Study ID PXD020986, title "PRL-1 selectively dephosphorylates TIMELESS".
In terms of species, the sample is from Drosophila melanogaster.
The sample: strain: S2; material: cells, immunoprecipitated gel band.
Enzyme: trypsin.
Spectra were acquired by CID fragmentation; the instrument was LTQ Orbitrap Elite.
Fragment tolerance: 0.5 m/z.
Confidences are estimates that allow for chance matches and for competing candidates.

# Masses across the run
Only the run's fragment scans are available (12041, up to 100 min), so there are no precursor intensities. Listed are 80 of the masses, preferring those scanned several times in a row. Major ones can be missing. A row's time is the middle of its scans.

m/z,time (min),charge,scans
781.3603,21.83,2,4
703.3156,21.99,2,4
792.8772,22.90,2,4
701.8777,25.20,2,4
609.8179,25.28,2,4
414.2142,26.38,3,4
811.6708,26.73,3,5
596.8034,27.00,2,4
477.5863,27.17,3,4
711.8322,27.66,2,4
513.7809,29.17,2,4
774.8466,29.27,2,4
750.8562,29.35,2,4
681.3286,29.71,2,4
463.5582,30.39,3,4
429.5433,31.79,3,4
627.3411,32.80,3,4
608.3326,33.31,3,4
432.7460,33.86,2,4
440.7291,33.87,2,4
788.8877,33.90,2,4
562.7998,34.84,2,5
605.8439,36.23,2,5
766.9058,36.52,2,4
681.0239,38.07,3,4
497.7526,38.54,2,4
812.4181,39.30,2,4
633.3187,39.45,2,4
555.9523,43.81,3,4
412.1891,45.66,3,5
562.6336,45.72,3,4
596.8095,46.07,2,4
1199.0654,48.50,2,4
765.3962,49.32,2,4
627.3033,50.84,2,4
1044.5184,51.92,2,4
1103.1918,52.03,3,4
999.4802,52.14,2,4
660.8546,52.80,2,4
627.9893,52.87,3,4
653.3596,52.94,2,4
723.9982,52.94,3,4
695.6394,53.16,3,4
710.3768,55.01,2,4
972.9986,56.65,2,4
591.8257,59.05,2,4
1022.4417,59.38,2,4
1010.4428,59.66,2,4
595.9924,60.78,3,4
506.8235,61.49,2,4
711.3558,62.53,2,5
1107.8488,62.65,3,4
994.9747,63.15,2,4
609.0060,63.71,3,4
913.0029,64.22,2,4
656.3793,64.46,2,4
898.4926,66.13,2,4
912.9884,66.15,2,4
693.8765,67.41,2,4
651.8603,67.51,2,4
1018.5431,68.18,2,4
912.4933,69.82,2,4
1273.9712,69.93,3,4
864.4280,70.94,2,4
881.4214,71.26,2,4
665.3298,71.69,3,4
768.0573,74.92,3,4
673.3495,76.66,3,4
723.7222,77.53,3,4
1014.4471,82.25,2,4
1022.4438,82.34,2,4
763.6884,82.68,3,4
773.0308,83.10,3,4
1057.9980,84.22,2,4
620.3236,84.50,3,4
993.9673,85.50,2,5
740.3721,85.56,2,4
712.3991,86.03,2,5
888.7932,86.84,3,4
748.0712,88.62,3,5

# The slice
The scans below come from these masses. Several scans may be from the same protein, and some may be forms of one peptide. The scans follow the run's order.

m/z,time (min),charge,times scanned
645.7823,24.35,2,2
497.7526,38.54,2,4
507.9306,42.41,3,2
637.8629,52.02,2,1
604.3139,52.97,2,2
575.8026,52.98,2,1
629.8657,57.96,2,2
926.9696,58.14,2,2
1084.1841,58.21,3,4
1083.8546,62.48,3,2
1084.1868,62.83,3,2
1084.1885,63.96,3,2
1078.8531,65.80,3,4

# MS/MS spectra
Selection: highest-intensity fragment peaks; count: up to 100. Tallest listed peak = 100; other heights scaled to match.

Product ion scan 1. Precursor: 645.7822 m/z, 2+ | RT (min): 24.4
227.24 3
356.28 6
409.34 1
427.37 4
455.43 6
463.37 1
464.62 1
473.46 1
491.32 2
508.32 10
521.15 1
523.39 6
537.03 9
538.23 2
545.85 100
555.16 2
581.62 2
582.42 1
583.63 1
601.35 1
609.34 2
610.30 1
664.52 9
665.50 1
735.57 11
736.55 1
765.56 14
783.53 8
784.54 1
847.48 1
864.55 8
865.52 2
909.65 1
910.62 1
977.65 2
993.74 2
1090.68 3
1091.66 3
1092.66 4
Peak annotations:
  508.32 y4
  664.52 y5
  735.57 y6
  864.55 y7
  1090.68 y9
  545.85 y9++
  427.37 b4
  783.53 b7
  537.03 y9-H2O++
  609.34 b6-H2O
  765.56 b7-H2O
  1092.66 b10-NH3
  610.30 b6-H2O iso1
  665.50 y5 iso1
  736.55 y6 iso1
  784.54 b7 iso1
  865.52 y7 iso1
Putative peptide: EAPEEARPDNY, 99%

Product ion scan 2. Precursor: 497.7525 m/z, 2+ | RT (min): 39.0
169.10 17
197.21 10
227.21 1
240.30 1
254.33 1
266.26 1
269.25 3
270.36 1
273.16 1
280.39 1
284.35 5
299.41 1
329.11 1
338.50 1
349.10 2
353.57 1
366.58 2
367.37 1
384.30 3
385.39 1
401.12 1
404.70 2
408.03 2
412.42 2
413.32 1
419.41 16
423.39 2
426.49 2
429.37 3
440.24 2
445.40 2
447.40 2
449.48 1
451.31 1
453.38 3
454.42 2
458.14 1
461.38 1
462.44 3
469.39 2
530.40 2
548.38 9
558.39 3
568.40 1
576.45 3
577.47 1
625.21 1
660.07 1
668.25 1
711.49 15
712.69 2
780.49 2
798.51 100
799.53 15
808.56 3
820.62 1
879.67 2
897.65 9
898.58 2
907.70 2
Peak annotations:
  419.41 y3
  548.38 y4
  711.49 y5
  798.51 y6
  897.65 y7
  197.21 b2
  284.35 b3
  576.45 b5
  530.40 y4-H2O
  780.49 y6-H2O
  879.67 y7-H2O
  429.37 b4-H2O
  558.39 b5-H2O
  577.47 b5 iso1
  712.69 y5 iso1
  799.53 y6 iso1
  898.58 y7 iso1
Putative peptide: PVSYEPFR, 99%

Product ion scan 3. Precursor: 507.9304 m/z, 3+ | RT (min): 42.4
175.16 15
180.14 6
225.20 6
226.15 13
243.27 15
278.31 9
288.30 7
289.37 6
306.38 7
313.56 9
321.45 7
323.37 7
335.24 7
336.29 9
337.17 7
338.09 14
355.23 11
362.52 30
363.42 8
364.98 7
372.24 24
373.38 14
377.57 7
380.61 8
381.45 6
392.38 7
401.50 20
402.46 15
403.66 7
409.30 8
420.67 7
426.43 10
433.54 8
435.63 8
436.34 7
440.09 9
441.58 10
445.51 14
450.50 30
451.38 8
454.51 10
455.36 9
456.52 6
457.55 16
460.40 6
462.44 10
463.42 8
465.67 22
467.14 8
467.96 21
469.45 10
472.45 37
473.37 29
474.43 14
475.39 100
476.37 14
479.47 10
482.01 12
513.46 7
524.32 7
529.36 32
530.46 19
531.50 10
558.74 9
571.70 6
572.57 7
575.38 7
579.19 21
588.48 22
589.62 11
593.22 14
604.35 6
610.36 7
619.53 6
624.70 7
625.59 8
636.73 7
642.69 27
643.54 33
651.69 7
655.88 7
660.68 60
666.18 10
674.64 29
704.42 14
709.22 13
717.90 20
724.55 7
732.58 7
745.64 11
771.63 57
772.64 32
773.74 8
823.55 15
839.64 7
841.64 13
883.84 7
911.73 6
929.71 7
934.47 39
Peak annotations:
  475.39 y4
  588.48 y5
  929.71 y8
  579.19 y10++
  660.68 y11++
  934.47 b8
  467.96 b8++
  524.32 b9++
  575.38 b5-H2O
  175.16 a2
  476.37 y4 iso1
  589.62 y5 iso1
Putative peptide: S(fo)SYKVPDEILSQK, 35%; or SS(fo)YKVPDEILSQK, 35%; or (fo)-SSYKVPDEILSQK, 15%
Positional isomers that this scan does not fully resolve.

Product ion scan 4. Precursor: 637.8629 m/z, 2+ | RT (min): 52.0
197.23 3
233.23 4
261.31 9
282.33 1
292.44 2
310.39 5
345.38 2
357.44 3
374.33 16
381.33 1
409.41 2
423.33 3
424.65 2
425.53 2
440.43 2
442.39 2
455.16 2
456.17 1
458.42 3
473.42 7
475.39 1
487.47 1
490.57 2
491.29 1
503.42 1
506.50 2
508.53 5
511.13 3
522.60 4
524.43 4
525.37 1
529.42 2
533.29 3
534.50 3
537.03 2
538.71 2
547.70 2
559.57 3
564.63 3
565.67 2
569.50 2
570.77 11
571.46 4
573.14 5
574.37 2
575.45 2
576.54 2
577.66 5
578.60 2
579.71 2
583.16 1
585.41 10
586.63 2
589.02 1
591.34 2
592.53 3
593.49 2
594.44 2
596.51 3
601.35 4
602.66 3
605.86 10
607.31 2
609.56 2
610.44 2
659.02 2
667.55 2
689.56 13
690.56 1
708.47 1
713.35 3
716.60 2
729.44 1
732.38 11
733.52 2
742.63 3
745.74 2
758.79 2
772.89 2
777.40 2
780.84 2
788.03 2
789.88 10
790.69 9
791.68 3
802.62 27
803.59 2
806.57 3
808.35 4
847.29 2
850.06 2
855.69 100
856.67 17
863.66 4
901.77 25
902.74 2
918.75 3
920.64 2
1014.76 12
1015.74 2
Peak annotations:
  357.44 y3
  458.42 y4
  529.42 y5
  689.56 y6
  802.62 y7
  901.77 y8
  1014.76 y9
  261.31 b2
  374.33 b3
  473.42 b4
  918.75 b8
  440.43 y4-H2O
  233.23 a2
  690.56 y6 iso1
  803.59 y7 iso1
  902.74 y8 iso1
Putative peptide: M(ox)LLVIC(cam)ATPIK, 99%

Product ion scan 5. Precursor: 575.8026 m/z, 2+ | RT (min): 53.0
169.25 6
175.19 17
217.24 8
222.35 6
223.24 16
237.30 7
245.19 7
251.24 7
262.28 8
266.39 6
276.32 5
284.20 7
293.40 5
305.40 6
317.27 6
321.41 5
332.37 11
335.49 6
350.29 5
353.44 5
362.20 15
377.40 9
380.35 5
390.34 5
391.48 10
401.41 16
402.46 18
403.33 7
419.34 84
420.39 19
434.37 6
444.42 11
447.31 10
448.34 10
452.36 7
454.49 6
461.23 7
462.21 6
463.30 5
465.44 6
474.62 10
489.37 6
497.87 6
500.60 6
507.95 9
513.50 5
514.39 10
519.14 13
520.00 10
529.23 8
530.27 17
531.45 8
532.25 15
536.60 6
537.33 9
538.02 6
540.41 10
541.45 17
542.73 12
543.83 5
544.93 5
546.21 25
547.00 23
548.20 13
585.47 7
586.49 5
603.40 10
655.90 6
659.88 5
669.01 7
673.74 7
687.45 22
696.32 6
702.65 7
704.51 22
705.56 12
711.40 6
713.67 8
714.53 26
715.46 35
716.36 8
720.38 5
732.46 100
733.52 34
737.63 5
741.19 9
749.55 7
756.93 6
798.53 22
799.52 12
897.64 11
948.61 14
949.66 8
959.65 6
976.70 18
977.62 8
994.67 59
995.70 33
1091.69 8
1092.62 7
Against scan 2, the neutral mass is about 156.10 Da heavier. The peaks in common include that scan's y3, y5, y6 and y7. Shifted by that mass: scan 2's b2 to 353.44 (b3 here), b5 to 732.46 (b6 here).
Peak annotations:
  175.19 y1
  419.34 y3
  711.40 y5
  798.53 y6
  897.64 y7
  994.67 y8
  353.44 b3
  603.40 b5
  732.46 b6
  976.70 b8
  401.41 y3-H2O
  530.27 y4-H2O
  237.30 b2-NH3
  585.47 b5-H2O
  714.53 b6-H2O
  715.46 b6-NH3
  959.65 b8-NH3
  420.39 y3 iso1
  716.36 b6-NH3 iso1
  733.52 b6 iso1
  799.52 y6 iso1
  977.62 b8 iso1
  995.70 y8 iso1
Putative peptide: RPVSYEPFR, 99%

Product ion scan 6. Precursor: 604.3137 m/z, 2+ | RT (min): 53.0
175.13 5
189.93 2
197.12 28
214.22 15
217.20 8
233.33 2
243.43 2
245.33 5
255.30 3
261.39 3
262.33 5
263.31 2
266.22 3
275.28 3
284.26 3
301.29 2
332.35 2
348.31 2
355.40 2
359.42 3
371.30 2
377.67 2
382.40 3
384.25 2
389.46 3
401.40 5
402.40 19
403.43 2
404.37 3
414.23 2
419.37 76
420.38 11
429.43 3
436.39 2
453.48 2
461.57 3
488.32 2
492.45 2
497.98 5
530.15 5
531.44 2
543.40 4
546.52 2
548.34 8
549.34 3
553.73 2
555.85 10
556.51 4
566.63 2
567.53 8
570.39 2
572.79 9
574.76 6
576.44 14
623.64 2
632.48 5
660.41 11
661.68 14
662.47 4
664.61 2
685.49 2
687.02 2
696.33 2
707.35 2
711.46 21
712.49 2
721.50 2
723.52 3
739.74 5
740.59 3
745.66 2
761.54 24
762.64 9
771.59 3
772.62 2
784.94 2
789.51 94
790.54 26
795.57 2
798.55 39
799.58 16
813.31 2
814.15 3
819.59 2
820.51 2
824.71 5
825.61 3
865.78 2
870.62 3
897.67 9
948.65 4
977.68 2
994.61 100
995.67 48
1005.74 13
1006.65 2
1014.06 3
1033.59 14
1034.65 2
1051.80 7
Against scan 5, the neutral mass is about 57.02 Da heavier. Shared peaks include that scan's y1, y3, y5, y6, y7 and y8. Moved by the same mass: scan 5's b5 to 660.41 (b6 here), b6 to 789.51 (b7 here), b8 to 1033.59 (b9 here).
Peak annotations:
  175.13 y1
  419.37 y3
  548.34 y4
  711.46 y5
  798.55 y6
  897.67 y7
  994.61 y8
  214.22 b2
  660.41 b6
  789.51 b7
  1033.59 b9
  401.40 y3-H2O
  402.40 y3-NH3
  531.44 y4-NH3
  197.12 b2-NH3
  382.40 a4
  632.48 a6
  761.54 a7
  403.43 y3-NH3 iso1
  420.38 y3 iso1
  549.34 y4 iso1
  712.49 y5 iso1
  790.54 b7 iso1
  799.58 y6 iso1
  995.67 y8 iso1
  1034.65 b9 iso1
Putative peptide: GRPVSYEPFR, 99%

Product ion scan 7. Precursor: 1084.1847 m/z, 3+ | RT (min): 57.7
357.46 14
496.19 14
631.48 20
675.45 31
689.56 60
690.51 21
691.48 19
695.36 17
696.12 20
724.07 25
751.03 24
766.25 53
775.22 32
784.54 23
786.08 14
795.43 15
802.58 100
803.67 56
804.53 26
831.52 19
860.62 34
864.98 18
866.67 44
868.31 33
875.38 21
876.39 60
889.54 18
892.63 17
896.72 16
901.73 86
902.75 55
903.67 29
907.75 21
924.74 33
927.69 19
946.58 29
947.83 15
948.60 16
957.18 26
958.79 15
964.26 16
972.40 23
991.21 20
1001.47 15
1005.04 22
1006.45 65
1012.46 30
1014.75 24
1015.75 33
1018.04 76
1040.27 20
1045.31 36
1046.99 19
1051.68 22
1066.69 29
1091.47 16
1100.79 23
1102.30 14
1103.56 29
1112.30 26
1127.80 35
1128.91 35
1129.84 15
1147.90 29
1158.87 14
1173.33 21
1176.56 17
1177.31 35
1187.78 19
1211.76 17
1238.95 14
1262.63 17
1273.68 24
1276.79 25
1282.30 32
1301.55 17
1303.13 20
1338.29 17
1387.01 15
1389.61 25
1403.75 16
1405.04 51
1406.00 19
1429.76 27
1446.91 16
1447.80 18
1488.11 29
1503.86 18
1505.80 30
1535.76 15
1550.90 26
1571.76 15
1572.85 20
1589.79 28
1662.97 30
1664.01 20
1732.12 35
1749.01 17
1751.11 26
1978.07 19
Peak annotations:
  357.46 y3
  689.56 y6
  802.58 y7
  901.73 y8
  1014.75 y9
  1127.80 y10
  831.52 y15++
  1749.01 y16
  875.38 y16++
  924.74 y17++
  1128.91 y20++
  1403.75 b12
  1589.79 b14
  795.43 b14++
  1447.80 b26++
  784.54 y7-H2O
  1571.76 b14-H2O
  690.51 y6 iso1
  803.67 y7 iso1
  902.75 y8 iso1
Putative peptide: EAPEEARPDNYMVSNGTN(deam)M(ox)LLVIC(cam)ATPIK, 50%; or EAPEEARPDNYMVSN(deam)GTNM(ox)LLVIC(cam)ATPIK, 35%
Positional isomers that this scan does not fully resolve.

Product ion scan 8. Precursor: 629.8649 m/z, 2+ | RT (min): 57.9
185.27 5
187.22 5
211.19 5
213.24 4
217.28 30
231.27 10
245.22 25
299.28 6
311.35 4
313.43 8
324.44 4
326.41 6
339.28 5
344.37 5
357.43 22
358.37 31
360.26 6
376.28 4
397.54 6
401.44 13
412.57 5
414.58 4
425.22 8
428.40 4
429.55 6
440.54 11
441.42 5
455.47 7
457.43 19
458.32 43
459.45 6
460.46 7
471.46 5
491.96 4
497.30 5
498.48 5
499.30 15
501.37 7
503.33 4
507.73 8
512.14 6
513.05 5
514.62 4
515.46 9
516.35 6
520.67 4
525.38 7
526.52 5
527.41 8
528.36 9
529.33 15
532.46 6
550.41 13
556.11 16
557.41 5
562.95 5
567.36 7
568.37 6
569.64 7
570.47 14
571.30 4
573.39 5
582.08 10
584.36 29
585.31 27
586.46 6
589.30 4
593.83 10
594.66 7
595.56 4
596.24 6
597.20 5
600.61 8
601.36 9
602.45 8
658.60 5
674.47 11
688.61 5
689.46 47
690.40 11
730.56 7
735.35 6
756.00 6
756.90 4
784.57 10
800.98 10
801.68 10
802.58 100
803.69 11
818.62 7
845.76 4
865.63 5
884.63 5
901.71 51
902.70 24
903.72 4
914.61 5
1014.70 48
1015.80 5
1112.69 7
Relative to scan 4, the neutral mass is about 16.00 Da lighter. Recurring here: scan 4's y3, y4, y5, y6, y7, y8 and y9. Shifted by that mass: that scan's b2 to 245.22, b3 to 358.37, b4 to 457.43.
Peak annotations:
  357.43 y3
  458.32 y4
  529.33 y5
  689.46 y6
  802.58 y7
  901.71 y8
  1014.70 y9
  245.22 b2
  358.37 b3
  457.43 b4
  570.47 b5
  730.56 b6
  801.68 b7
  1112.69 b10
  784.57 y7-H2O
  217.28 a2
  459.45 y4 iso1
  571.30 b5 iso1
  690.40 y6 iso1
  803.69 y7 iso1
  1015.80 y9 iso1
Putative peptide: MLLVIC(cam)ATPIK, 99%

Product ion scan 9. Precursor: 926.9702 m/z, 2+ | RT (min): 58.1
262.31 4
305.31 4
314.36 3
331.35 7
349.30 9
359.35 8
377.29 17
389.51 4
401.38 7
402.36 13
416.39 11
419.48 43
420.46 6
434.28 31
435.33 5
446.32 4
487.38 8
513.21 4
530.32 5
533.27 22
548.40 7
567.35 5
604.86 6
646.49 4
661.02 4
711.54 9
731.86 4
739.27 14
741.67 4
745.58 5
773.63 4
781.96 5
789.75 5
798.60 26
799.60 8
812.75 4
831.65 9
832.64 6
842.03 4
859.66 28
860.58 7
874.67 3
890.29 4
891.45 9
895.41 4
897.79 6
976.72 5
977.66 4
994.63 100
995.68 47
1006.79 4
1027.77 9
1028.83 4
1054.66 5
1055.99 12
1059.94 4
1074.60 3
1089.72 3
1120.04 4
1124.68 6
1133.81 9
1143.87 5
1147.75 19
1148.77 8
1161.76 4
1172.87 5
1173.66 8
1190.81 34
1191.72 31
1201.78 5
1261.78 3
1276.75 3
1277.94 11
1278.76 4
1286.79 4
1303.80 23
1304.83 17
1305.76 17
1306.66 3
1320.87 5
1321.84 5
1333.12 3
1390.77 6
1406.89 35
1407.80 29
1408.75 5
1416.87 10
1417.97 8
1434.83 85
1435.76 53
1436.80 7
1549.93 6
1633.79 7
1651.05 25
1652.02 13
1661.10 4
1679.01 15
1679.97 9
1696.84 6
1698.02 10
Relative to scan 6, the neutral mass is about 645.31 Da heavier. Recurring here: scan 6's y3, y4, y5, y6 and y8. Shifted by that mass: scan 6's b2 to 859.66 (b9 here), b6 to 1305.76 (b13 here), b7 to 1434.83 (b14 here), b9 to 1679.01 (b16 here).
Peak annotations:
  419.48 y3
  548.40 y4
  711.54 y5
  798.60 y6
  994.63 y8
  1320.87 y11
  661.02 y11++
  739.27 y13++
  812.75 y14++
  377.29 b4
  434.28 b5
  533.27 b6
  646.49 b7
  859.66 b9
  1305.76 b13
  1434.83 b14
  1679.01 b16
  305.31 y2-NH3
  401.38 y3-H2O
  402.36 y3-NH3
  530.32 y4-H2O
  976.72 y8-H2O
  1133.81 y9-NH3
  1190.81 y10-NH3
  1303.80 y11-NH3
  359.35 b4-H2O
  416.39 b5-H2O
  1124.68 b12-H2O
  1416.87 b14-H2O
  1661.10 b16-H2O
  349.30 a4
  1027.77 a11
  1651.05 a16
  420.46 y3 iso1
  435.33 b5 iso1
  799.60 y6 iso1
  860.58 b9 iso1
  995.68 y8 iso1
  1191.72 y10-NH3 iso1
  1304.83 y11-NH3 iso1
  1306.66 b13 iso1
  1417.97 b14-H2O iso1
  1435.76 b14 iso1
  1679.97 b16 iso1
Putative peptide: (fo)-SGGFGVIGRPVSYEPFR, 80%; or S(fo)GGFGVIGRPVSYEPFR, 5%
Positional isomers that this scan does not fully resolve.

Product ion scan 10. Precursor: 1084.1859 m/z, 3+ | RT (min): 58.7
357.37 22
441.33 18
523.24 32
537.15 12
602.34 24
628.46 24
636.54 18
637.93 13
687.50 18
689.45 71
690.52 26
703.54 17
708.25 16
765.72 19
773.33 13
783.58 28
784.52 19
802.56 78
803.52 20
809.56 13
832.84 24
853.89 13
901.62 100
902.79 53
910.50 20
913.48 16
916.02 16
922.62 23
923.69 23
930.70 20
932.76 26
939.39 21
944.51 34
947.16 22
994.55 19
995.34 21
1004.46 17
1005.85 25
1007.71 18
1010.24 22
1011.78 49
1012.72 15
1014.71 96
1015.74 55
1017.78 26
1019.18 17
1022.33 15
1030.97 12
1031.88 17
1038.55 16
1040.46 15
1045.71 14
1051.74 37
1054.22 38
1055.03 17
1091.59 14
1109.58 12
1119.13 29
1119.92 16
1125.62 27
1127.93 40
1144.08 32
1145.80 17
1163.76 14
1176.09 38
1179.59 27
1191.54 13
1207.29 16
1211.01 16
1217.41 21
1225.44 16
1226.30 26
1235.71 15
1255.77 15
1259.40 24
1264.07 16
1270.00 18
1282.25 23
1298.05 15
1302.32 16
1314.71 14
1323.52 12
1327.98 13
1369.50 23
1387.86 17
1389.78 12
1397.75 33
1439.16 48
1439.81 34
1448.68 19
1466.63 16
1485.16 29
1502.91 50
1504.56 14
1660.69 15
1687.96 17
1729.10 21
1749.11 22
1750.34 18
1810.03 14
Peak annotations:
  357.37 y3
  689.45 y6
  802.56 y7
  901.62 y8
  1014.71 y9
  1127.93 y10
  637.93 y11++
  1749.11 y16
  783.58 b7
  1109.58 b10
  1502.91 b13
  1119.13 b20++
  1225.44 b22++
  1091.59 b10-H2O
  690.52 y6 iso1
  803.52 y7 iso1
  902.79 y8 iso1
  1015.74 y9 iso1
Putative peptide: EAPEEARPDNYMVSN(deam)GTNM(ox)LLVIC(cam)ATPIK, 35%; or EAPEEARPDNYM(ox)VSN(deam)GTNMLLVIC(cam)ATPIK, 25%; or EAPEEARPDNYMVSNGTN(deam)M(ox)LLVIC(cam)ATPIK, 20%
Positional isomers that this scan does not fully resolve.

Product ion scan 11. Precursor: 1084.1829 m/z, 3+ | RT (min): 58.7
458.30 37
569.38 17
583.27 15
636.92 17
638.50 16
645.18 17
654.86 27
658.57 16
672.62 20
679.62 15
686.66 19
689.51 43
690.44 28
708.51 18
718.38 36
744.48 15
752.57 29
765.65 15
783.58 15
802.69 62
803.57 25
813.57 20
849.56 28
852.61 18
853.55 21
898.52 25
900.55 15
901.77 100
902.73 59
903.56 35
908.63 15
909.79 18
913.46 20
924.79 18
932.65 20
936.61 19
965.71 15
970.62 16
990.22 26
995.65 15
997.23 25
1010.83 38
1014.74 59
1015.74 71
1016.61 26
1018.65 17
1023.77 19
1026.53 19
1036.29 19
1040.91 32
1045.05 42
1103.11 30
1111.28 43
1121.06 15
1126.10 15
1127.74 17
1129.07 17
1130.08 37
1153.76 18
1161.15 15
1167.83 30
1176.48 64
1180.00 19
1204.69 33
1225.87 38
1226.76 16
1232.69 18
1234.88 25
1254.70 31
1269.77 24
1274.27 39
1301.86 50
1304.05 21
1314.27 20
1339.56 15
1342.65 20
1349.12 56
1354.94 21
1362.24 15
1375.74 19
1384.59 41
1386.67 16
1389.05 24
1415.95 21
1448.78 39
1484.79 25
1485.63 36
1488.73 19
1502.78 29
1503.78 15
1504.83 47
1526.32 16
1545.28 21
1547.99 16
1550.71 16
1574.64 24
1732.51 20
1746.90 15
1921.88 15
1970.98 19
Peak annotations:
  458.30 y4
  689.51 y6
  802.69 y7
  901.77 y8
  1014.74 y9
  1127.74 y10
  1389.05 y12
  924.79 y17++
  990.22 y18++
  1234.88 y22++
  783.58 b7
  995.65 b9
  636.92 b11++
  1502.78 b13
  1254.70 b11-H2O
  1386.67 b12-NH3
  1484.79 b13-H2O
  1375.74 a12
  803.57 y7 iso1
  902.73 y8 iso1
  1503.78 b13 iso1
Putative peptide: EAPEEARPDNYMVSN(deam)GTNM(ox)LLVIC(cam)ATPIK, 45%; or EAPEEARPDNYM(ox)VSN(deam)GTNMLLVIC(cam)ATPIK, 25%; or EAPEEARPDNYMVSNGTN(deam)M(ox)LLVIC(cam)ATPIK, 10%
Positional isomers that this scan does not fully resolve.

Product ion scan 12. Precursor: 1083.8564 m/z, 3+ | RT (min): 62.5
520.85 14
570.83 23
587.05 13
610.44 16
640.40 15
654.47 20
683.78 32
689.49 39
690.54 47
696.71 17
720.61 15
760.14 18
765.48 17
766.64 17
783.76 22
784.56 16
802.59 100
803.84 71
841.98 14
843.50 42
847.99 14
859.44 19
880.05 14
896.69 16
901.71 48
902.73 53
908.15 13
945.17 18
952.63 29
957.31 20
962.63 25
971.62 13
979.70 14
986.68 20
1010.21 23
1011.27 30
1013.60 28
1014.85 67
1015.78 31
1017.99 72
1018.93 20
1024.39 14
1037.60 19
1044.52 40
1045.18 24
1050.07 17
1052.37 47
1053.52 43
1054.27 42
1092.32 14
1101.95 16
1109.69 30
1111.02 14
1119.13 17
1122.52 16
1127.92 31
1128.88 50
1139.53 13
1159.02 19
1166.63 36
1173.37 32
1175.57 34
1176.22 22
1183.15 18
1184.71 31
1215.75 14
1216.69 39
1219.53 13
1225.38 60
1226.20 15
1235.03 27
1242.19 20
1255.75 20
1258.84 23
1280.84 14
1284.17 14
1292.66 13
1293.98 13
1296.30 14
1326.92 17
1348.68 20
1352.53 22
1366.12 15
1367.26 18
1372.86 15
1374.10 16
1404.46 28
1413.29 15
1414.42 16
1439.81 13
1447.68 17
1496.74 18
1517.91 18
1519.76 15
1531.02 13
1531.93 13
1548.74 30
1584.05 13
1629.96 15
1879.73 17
Relative to scan 4, the neutral mass is about 1974.84 Da heavier. Shared peaks include that scan's y6, y7, y8 and y9.
Peak annotations:
  689.49 y6
  802.59 y7
  901.71 y8
  1014.85 y9
  1127.92 y10
  1258.84 y11
  1372.86 y12
  1531.02 y14
  1109.69 b10
  760.14 b13++
  803.84 b14++
  765.48 b7-H2O
  880.05 b16-H2O++
  1215.75 b22-H2O++
  1015.78 y9 iso1
  1531.93 y14 iso1
Putative peptide: EAPEEARPDNYM(ox)VSNGTNMLLVIC(cam)ATPIK, 80%; or EAPEEARPDNYMVSNGTNM(ox)LLVIC(cam)ATPIK, 10%
Positional isomers that this scan does not fully resolve.

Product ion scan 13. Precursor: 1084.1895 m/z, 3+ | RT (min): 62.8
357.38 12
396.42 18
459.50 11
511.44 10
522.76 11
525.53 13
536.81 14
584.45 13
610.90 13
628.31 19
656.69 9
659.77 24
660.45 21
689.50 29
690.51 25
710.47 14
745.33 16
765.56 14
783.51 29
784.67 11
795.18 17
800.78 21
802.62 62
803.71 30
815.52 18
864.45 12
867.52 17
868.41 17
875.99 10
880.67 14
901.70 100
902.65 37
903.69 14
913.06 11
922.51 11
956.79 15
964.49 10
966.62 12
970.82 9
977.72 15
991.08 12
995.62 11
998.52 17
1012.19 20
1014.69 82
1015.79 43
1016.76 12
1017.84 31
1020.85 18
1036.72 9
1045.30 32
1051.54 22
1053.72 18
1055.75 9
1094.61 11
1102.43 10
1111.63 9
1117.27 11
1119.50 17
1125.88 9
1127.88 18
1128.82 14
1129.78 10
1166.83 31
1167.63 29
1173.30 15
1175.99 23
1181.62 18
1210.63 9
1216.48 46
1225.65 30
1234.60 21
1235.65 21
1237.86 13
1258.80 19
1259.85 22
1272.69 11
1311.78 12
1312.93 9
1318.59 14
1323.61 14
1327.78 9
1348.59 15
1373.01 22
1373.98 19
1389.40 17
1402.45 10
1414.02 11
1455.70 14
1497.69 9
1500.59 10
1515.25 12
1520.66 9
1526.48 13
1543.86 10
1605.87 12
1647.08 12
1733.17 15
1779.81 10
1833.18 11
Peak annotations:
  357.38 y3
  689.50 y6
  802.62 y7
  901.70 y8
  1014.69 y9
  1127.88 y10
  1258.80 y11
  1373.01 y12
  1733.17 y16
  1348.59 y24++
  1017.84 y27+++
  783.51 b7
  995.62 b9
  1272.69 b11
  710.47 b12++
  1605.87 b14
  1175.99 b21++
  511.44 y5-H2O
  1053.72 b19-H2O++
  1166.83 b21-H2O++
  1216.48 b22-H2O++
  1543.86 b28-H2O++
  880.67 b16-H2O++ or b8
  784.67 b7 iso1
  902.65 y8 iso1
  1015.79 y9 iso1
  1373.98 y12 iso1
Putative peptide: EAPEEARPDNYM(ox)VSN(deam)GTNMLLVIC(cam)ATPIK, 40%; or EAPEEARPDNYM(ox)VSNGTNMLLVIC(cam)ATPIK as its M+1 isotope, 35%; or EAPEEARPDNYM(ox)VSNGTN(deam)MLLVIC(cam)ATPIK, 10%
Deamidation and a 13C precursor both add about 1 Da.

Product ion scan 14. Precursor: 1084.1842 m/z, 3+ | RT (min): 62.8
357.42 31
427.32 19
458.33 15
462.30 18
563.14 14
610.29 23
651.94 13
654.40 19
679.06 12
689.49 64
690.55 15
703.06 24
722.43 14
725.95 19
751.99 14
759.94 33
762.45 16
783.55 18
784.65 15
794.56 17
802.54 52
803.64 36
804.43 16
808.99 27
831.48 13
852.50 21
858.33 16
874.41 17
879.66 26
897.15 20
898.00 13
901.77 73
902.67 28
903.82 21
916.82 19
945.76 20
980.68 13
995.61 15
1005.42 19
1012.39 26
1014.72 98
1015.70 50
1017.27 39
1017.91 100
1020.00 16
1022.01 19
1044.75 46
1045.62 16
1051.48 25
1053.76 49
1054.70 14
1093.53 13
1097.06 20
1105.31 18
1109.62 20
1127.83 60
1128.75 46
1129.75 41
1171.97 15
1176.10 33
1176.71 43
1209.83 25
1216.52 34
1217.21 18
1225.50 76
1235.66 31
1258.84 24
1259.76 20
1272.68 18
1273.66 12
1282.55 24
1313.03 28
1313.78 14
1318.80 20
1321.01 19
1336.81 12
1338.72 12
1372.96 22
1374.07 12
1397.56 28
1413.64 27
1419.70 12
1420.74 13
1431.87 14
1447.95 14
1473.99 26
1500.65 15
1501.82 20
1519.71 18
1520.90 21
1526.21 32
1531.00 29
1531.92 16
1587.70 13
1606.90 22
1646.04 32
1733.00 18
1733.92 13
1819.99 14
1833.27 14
Compared with scan 4, the neutral mass is about 1975.82 Da heavier. Shared peaks include scan 4's y3, y4, y6, y7, y8 and y9.
Peak annotations:
  357.42 y3
  458.33 y4
  689.49 y6
  802.54 y7
  901.77 y8
  1014.72 y9
  1127.83 y10
  1258.84 y11
  1372.96 y12
  1473.99 y13
  1531.00 y14
  1646.04 y15
  1733.00 y16
  916.82 y17++
  1313.03 y23++
  1526.21 y27++
  1017.91 y27+++
  427.32 b4
  783.55 b7
  995.61 b9
  1109.62 b10
  1272.68 b11
  1419.70 b12
  759.94 b13++
  1225.50 b22++
  1397.56 b25++
  1447.95 b26++
  794.56 b14-H2O++
  1053.76 b19-H2O++
  690.55 y6 iso1
  902.67 y8 iso1
  1015.70 y9 iso1
  1259.76 y11 iso1
  1273.66 b11 iso1
  1374.07 y12 iso1
  1420.74 b12 iso1
  1531.92 y14 iso1
  1733.92 y16 iso1
Putative peptide: EAPEEARPDNYM(ox)VSN(deam)GTNMLLVIC(cam)ATPIK, 65%; or EAPEEARPDNYM(ox)VSNGTN(deam)MLLVIC(cam)ATPIK, 10%; or EAPEEARP(ox)DNYMVSN(deam)GTNMLLVIC(cam)ATPIK, 5%
Positional isomers that this scan does not fully resolve.

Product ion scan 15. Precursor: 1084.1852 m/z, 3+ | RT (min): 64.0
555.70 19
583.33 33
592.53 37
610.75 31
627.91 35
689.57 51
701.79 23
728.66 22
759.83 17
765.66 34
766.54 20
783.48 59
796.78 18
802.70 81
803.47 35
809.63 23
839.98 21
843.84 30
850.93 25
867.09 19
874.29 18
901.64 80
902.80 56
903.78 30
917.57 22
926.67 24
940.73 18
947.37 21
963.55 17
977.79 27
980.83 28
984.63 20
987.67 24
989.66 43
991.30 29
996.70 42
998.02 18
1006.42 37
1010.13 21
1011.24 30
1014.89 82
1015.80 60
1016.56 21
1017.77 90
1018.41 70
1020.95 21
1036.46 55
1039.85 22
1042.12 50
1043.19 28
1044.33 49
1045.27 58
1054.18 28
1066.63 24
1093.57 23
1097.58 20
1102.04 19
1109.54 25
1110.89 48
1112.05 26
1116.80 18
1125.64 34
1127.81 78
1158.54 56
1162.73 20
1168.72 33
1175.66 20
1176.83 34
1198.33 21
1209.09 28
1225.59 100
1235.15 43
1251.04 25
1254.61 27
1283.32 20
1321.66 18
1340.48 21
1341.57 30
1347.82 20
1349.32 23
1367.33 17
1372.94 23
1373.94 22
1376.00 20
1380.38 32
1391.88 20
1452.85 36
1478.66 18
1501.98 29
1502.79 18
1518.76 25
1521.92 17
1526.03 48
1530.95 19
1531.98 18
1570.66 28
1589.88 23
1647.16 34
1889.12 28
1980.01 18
Compared with scan 4, this peptide measures about 1975.82 Da heavier. The peaks in common include scan 4's y6, y7, y8 and y9.
Peak annotations:
  689.57 y6
  802.70 y7
  901.64 y8
  1014.89 y9
  1127.81 y10
  1372.94 y12
  1530.95 y14
  867.09 y16++
  1526.03 y27++
  1017.77 y27+++
  783.48 b7
  1109.54 b10
  1518.76 b13
  1175.66 b21++
  1254.61 b11-H2O
  902.80 y8 iso1
  1015.80 y9 iso1
  1373.94 y12 iso1
  1531.98 y14 iso1
Putative peptide: EAPEEARPDNYM(ox)VSN(deam)GTNMLLVIC(cam)ATPIK, 70%; or EAPEEARPDNYM(ox)VSNGTN(deam)MLLVIC(cam)ATPIK, 15%; or EAPEEARP(ox)DNYMVSNGTN(deam)MLLVIC(cam)ATPIK, 5%
Positional isomers that this scan does not fully resolve.

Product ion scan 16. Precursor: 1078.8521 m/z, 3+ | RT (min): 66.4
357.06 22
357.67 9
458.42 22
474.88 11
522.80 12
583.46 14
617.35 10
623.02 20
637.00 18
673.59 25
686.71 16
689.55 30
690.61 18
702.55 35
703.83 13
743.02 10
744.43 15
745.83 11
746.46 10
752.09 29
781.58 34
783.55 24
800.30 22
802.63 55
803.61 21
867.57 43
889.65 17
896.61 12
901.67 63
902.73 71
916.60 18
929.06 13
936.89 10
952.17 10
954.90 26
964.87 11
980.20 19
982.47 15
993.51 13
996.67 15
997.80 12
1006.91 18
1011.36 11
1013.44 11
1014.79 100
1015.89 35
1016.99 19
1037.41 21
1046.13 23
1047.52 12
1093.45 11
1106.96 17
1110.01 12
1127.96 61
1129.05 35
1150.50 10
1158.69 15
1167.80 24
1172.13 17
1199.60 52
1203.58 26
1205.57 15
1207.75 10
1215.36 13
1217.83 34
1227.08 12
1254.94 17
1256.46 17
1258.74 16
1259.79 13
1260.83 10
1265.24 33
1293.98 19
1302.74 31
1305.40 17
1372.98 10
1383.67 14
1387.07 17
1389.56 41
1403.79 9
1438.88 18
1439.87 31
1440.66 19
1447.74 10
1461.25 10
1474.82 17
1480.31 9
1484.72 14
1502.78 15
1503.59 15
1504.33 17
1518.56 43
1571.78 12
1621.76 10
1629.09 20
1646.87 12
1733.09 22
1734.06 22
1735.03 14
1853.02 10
Against scan 8, this peptide measures about 1975.82 Da heavier. The peaks in common include that scan's y4, y6, y7, y8 and y9.
Peak annotations:
  458.42 y4
  689.55 y6
  802.63 y7
  901.67 y8
  1014.79 y9
  1127.96 y10
  1258.74 y11
  1372.98 y12
  1733.09 y16
  916.60 y17++
  982.47 y18++
  1227.08 y22++
  783.55 b7
  637.00 b11++
  1403.79 b12
  702.55 b12++
  1502.78 b13
  752.09 b13++
  1167.80 b21++
  1389.56 b25++
  1439.87 b26++
  1158.69 b21-H2O++
  1474.82 a13
  980.20 b18-H2O++ or y26+++
  803.61 y7 iso1
  1015.89 y9 iso1
  1129.05 y10 iso1
  1259.79 y11 iso1
  1503.59 b13 iso1
  1734.06 y16 iso1
Putative peptide: EAPEEARPDNYMVSN(deam)GTNMLLVIC(cam)ATPIK, 75%; or EAPEEARPDNYMVSNGTN(deam)MLLVIC(cam)ATPIK, 10%
Positional isomers that this scan does not fully resolve.

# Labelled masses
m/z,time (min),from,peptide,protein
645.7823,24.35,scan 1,EAPEEARPDNY,per
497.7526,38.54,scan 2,PVSYEPFR,per
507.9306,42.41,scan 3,S(fo)SYKVPDEILSQK (site uncertain),per
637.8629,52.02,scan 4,M(ox)LLVIC(cam)ATPIK,per
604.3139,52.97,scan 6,GRPVSYEPFR,per
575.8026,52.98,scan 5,RPVSYEPFR,per
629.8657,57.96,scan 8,MLLVIC(cam)ATPIK,per
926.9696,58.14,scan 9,(fo)-SGGFGVIGRPVSYEPFR (site uncertain),per
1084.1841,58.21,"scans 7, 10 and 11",EAPEEARPDNYMVSNGTN(deam)M(ox)LLVIC(cam)ATPIK (site uncertain),per
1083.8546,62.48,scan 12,EAPEEARPDNYM(ox)VSNGTNMLLVIC(cam)ATPIK (site uncertain),per
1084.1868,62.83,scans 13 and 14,EAPEEARPDNYM(ox)VSN(deam)GTNMLLVIC(cam)ATPIK (uncertain),"per, if the peptide is right"
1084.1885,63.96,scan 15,EAPEEARPDNYM(ox)VSN(deam)GTNMLLVIC(cam)ATPIK (site uncertain),per
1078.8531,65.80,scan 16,EAPEEARPDNYMVSN(deam)GTNMLLVIC(cam)ATPIK (site uncertain),per

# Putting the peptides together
- Scans 1, 2, 3, 4, 5, 6, 7, 8, 9, 11, 12, 13, 15 and 16: 8 peptides of Period circadian protein (per, P07663). These scans cover residues 323-339 and 346-387 of its 1224 residues. Scans 10 and 14 may belong here too.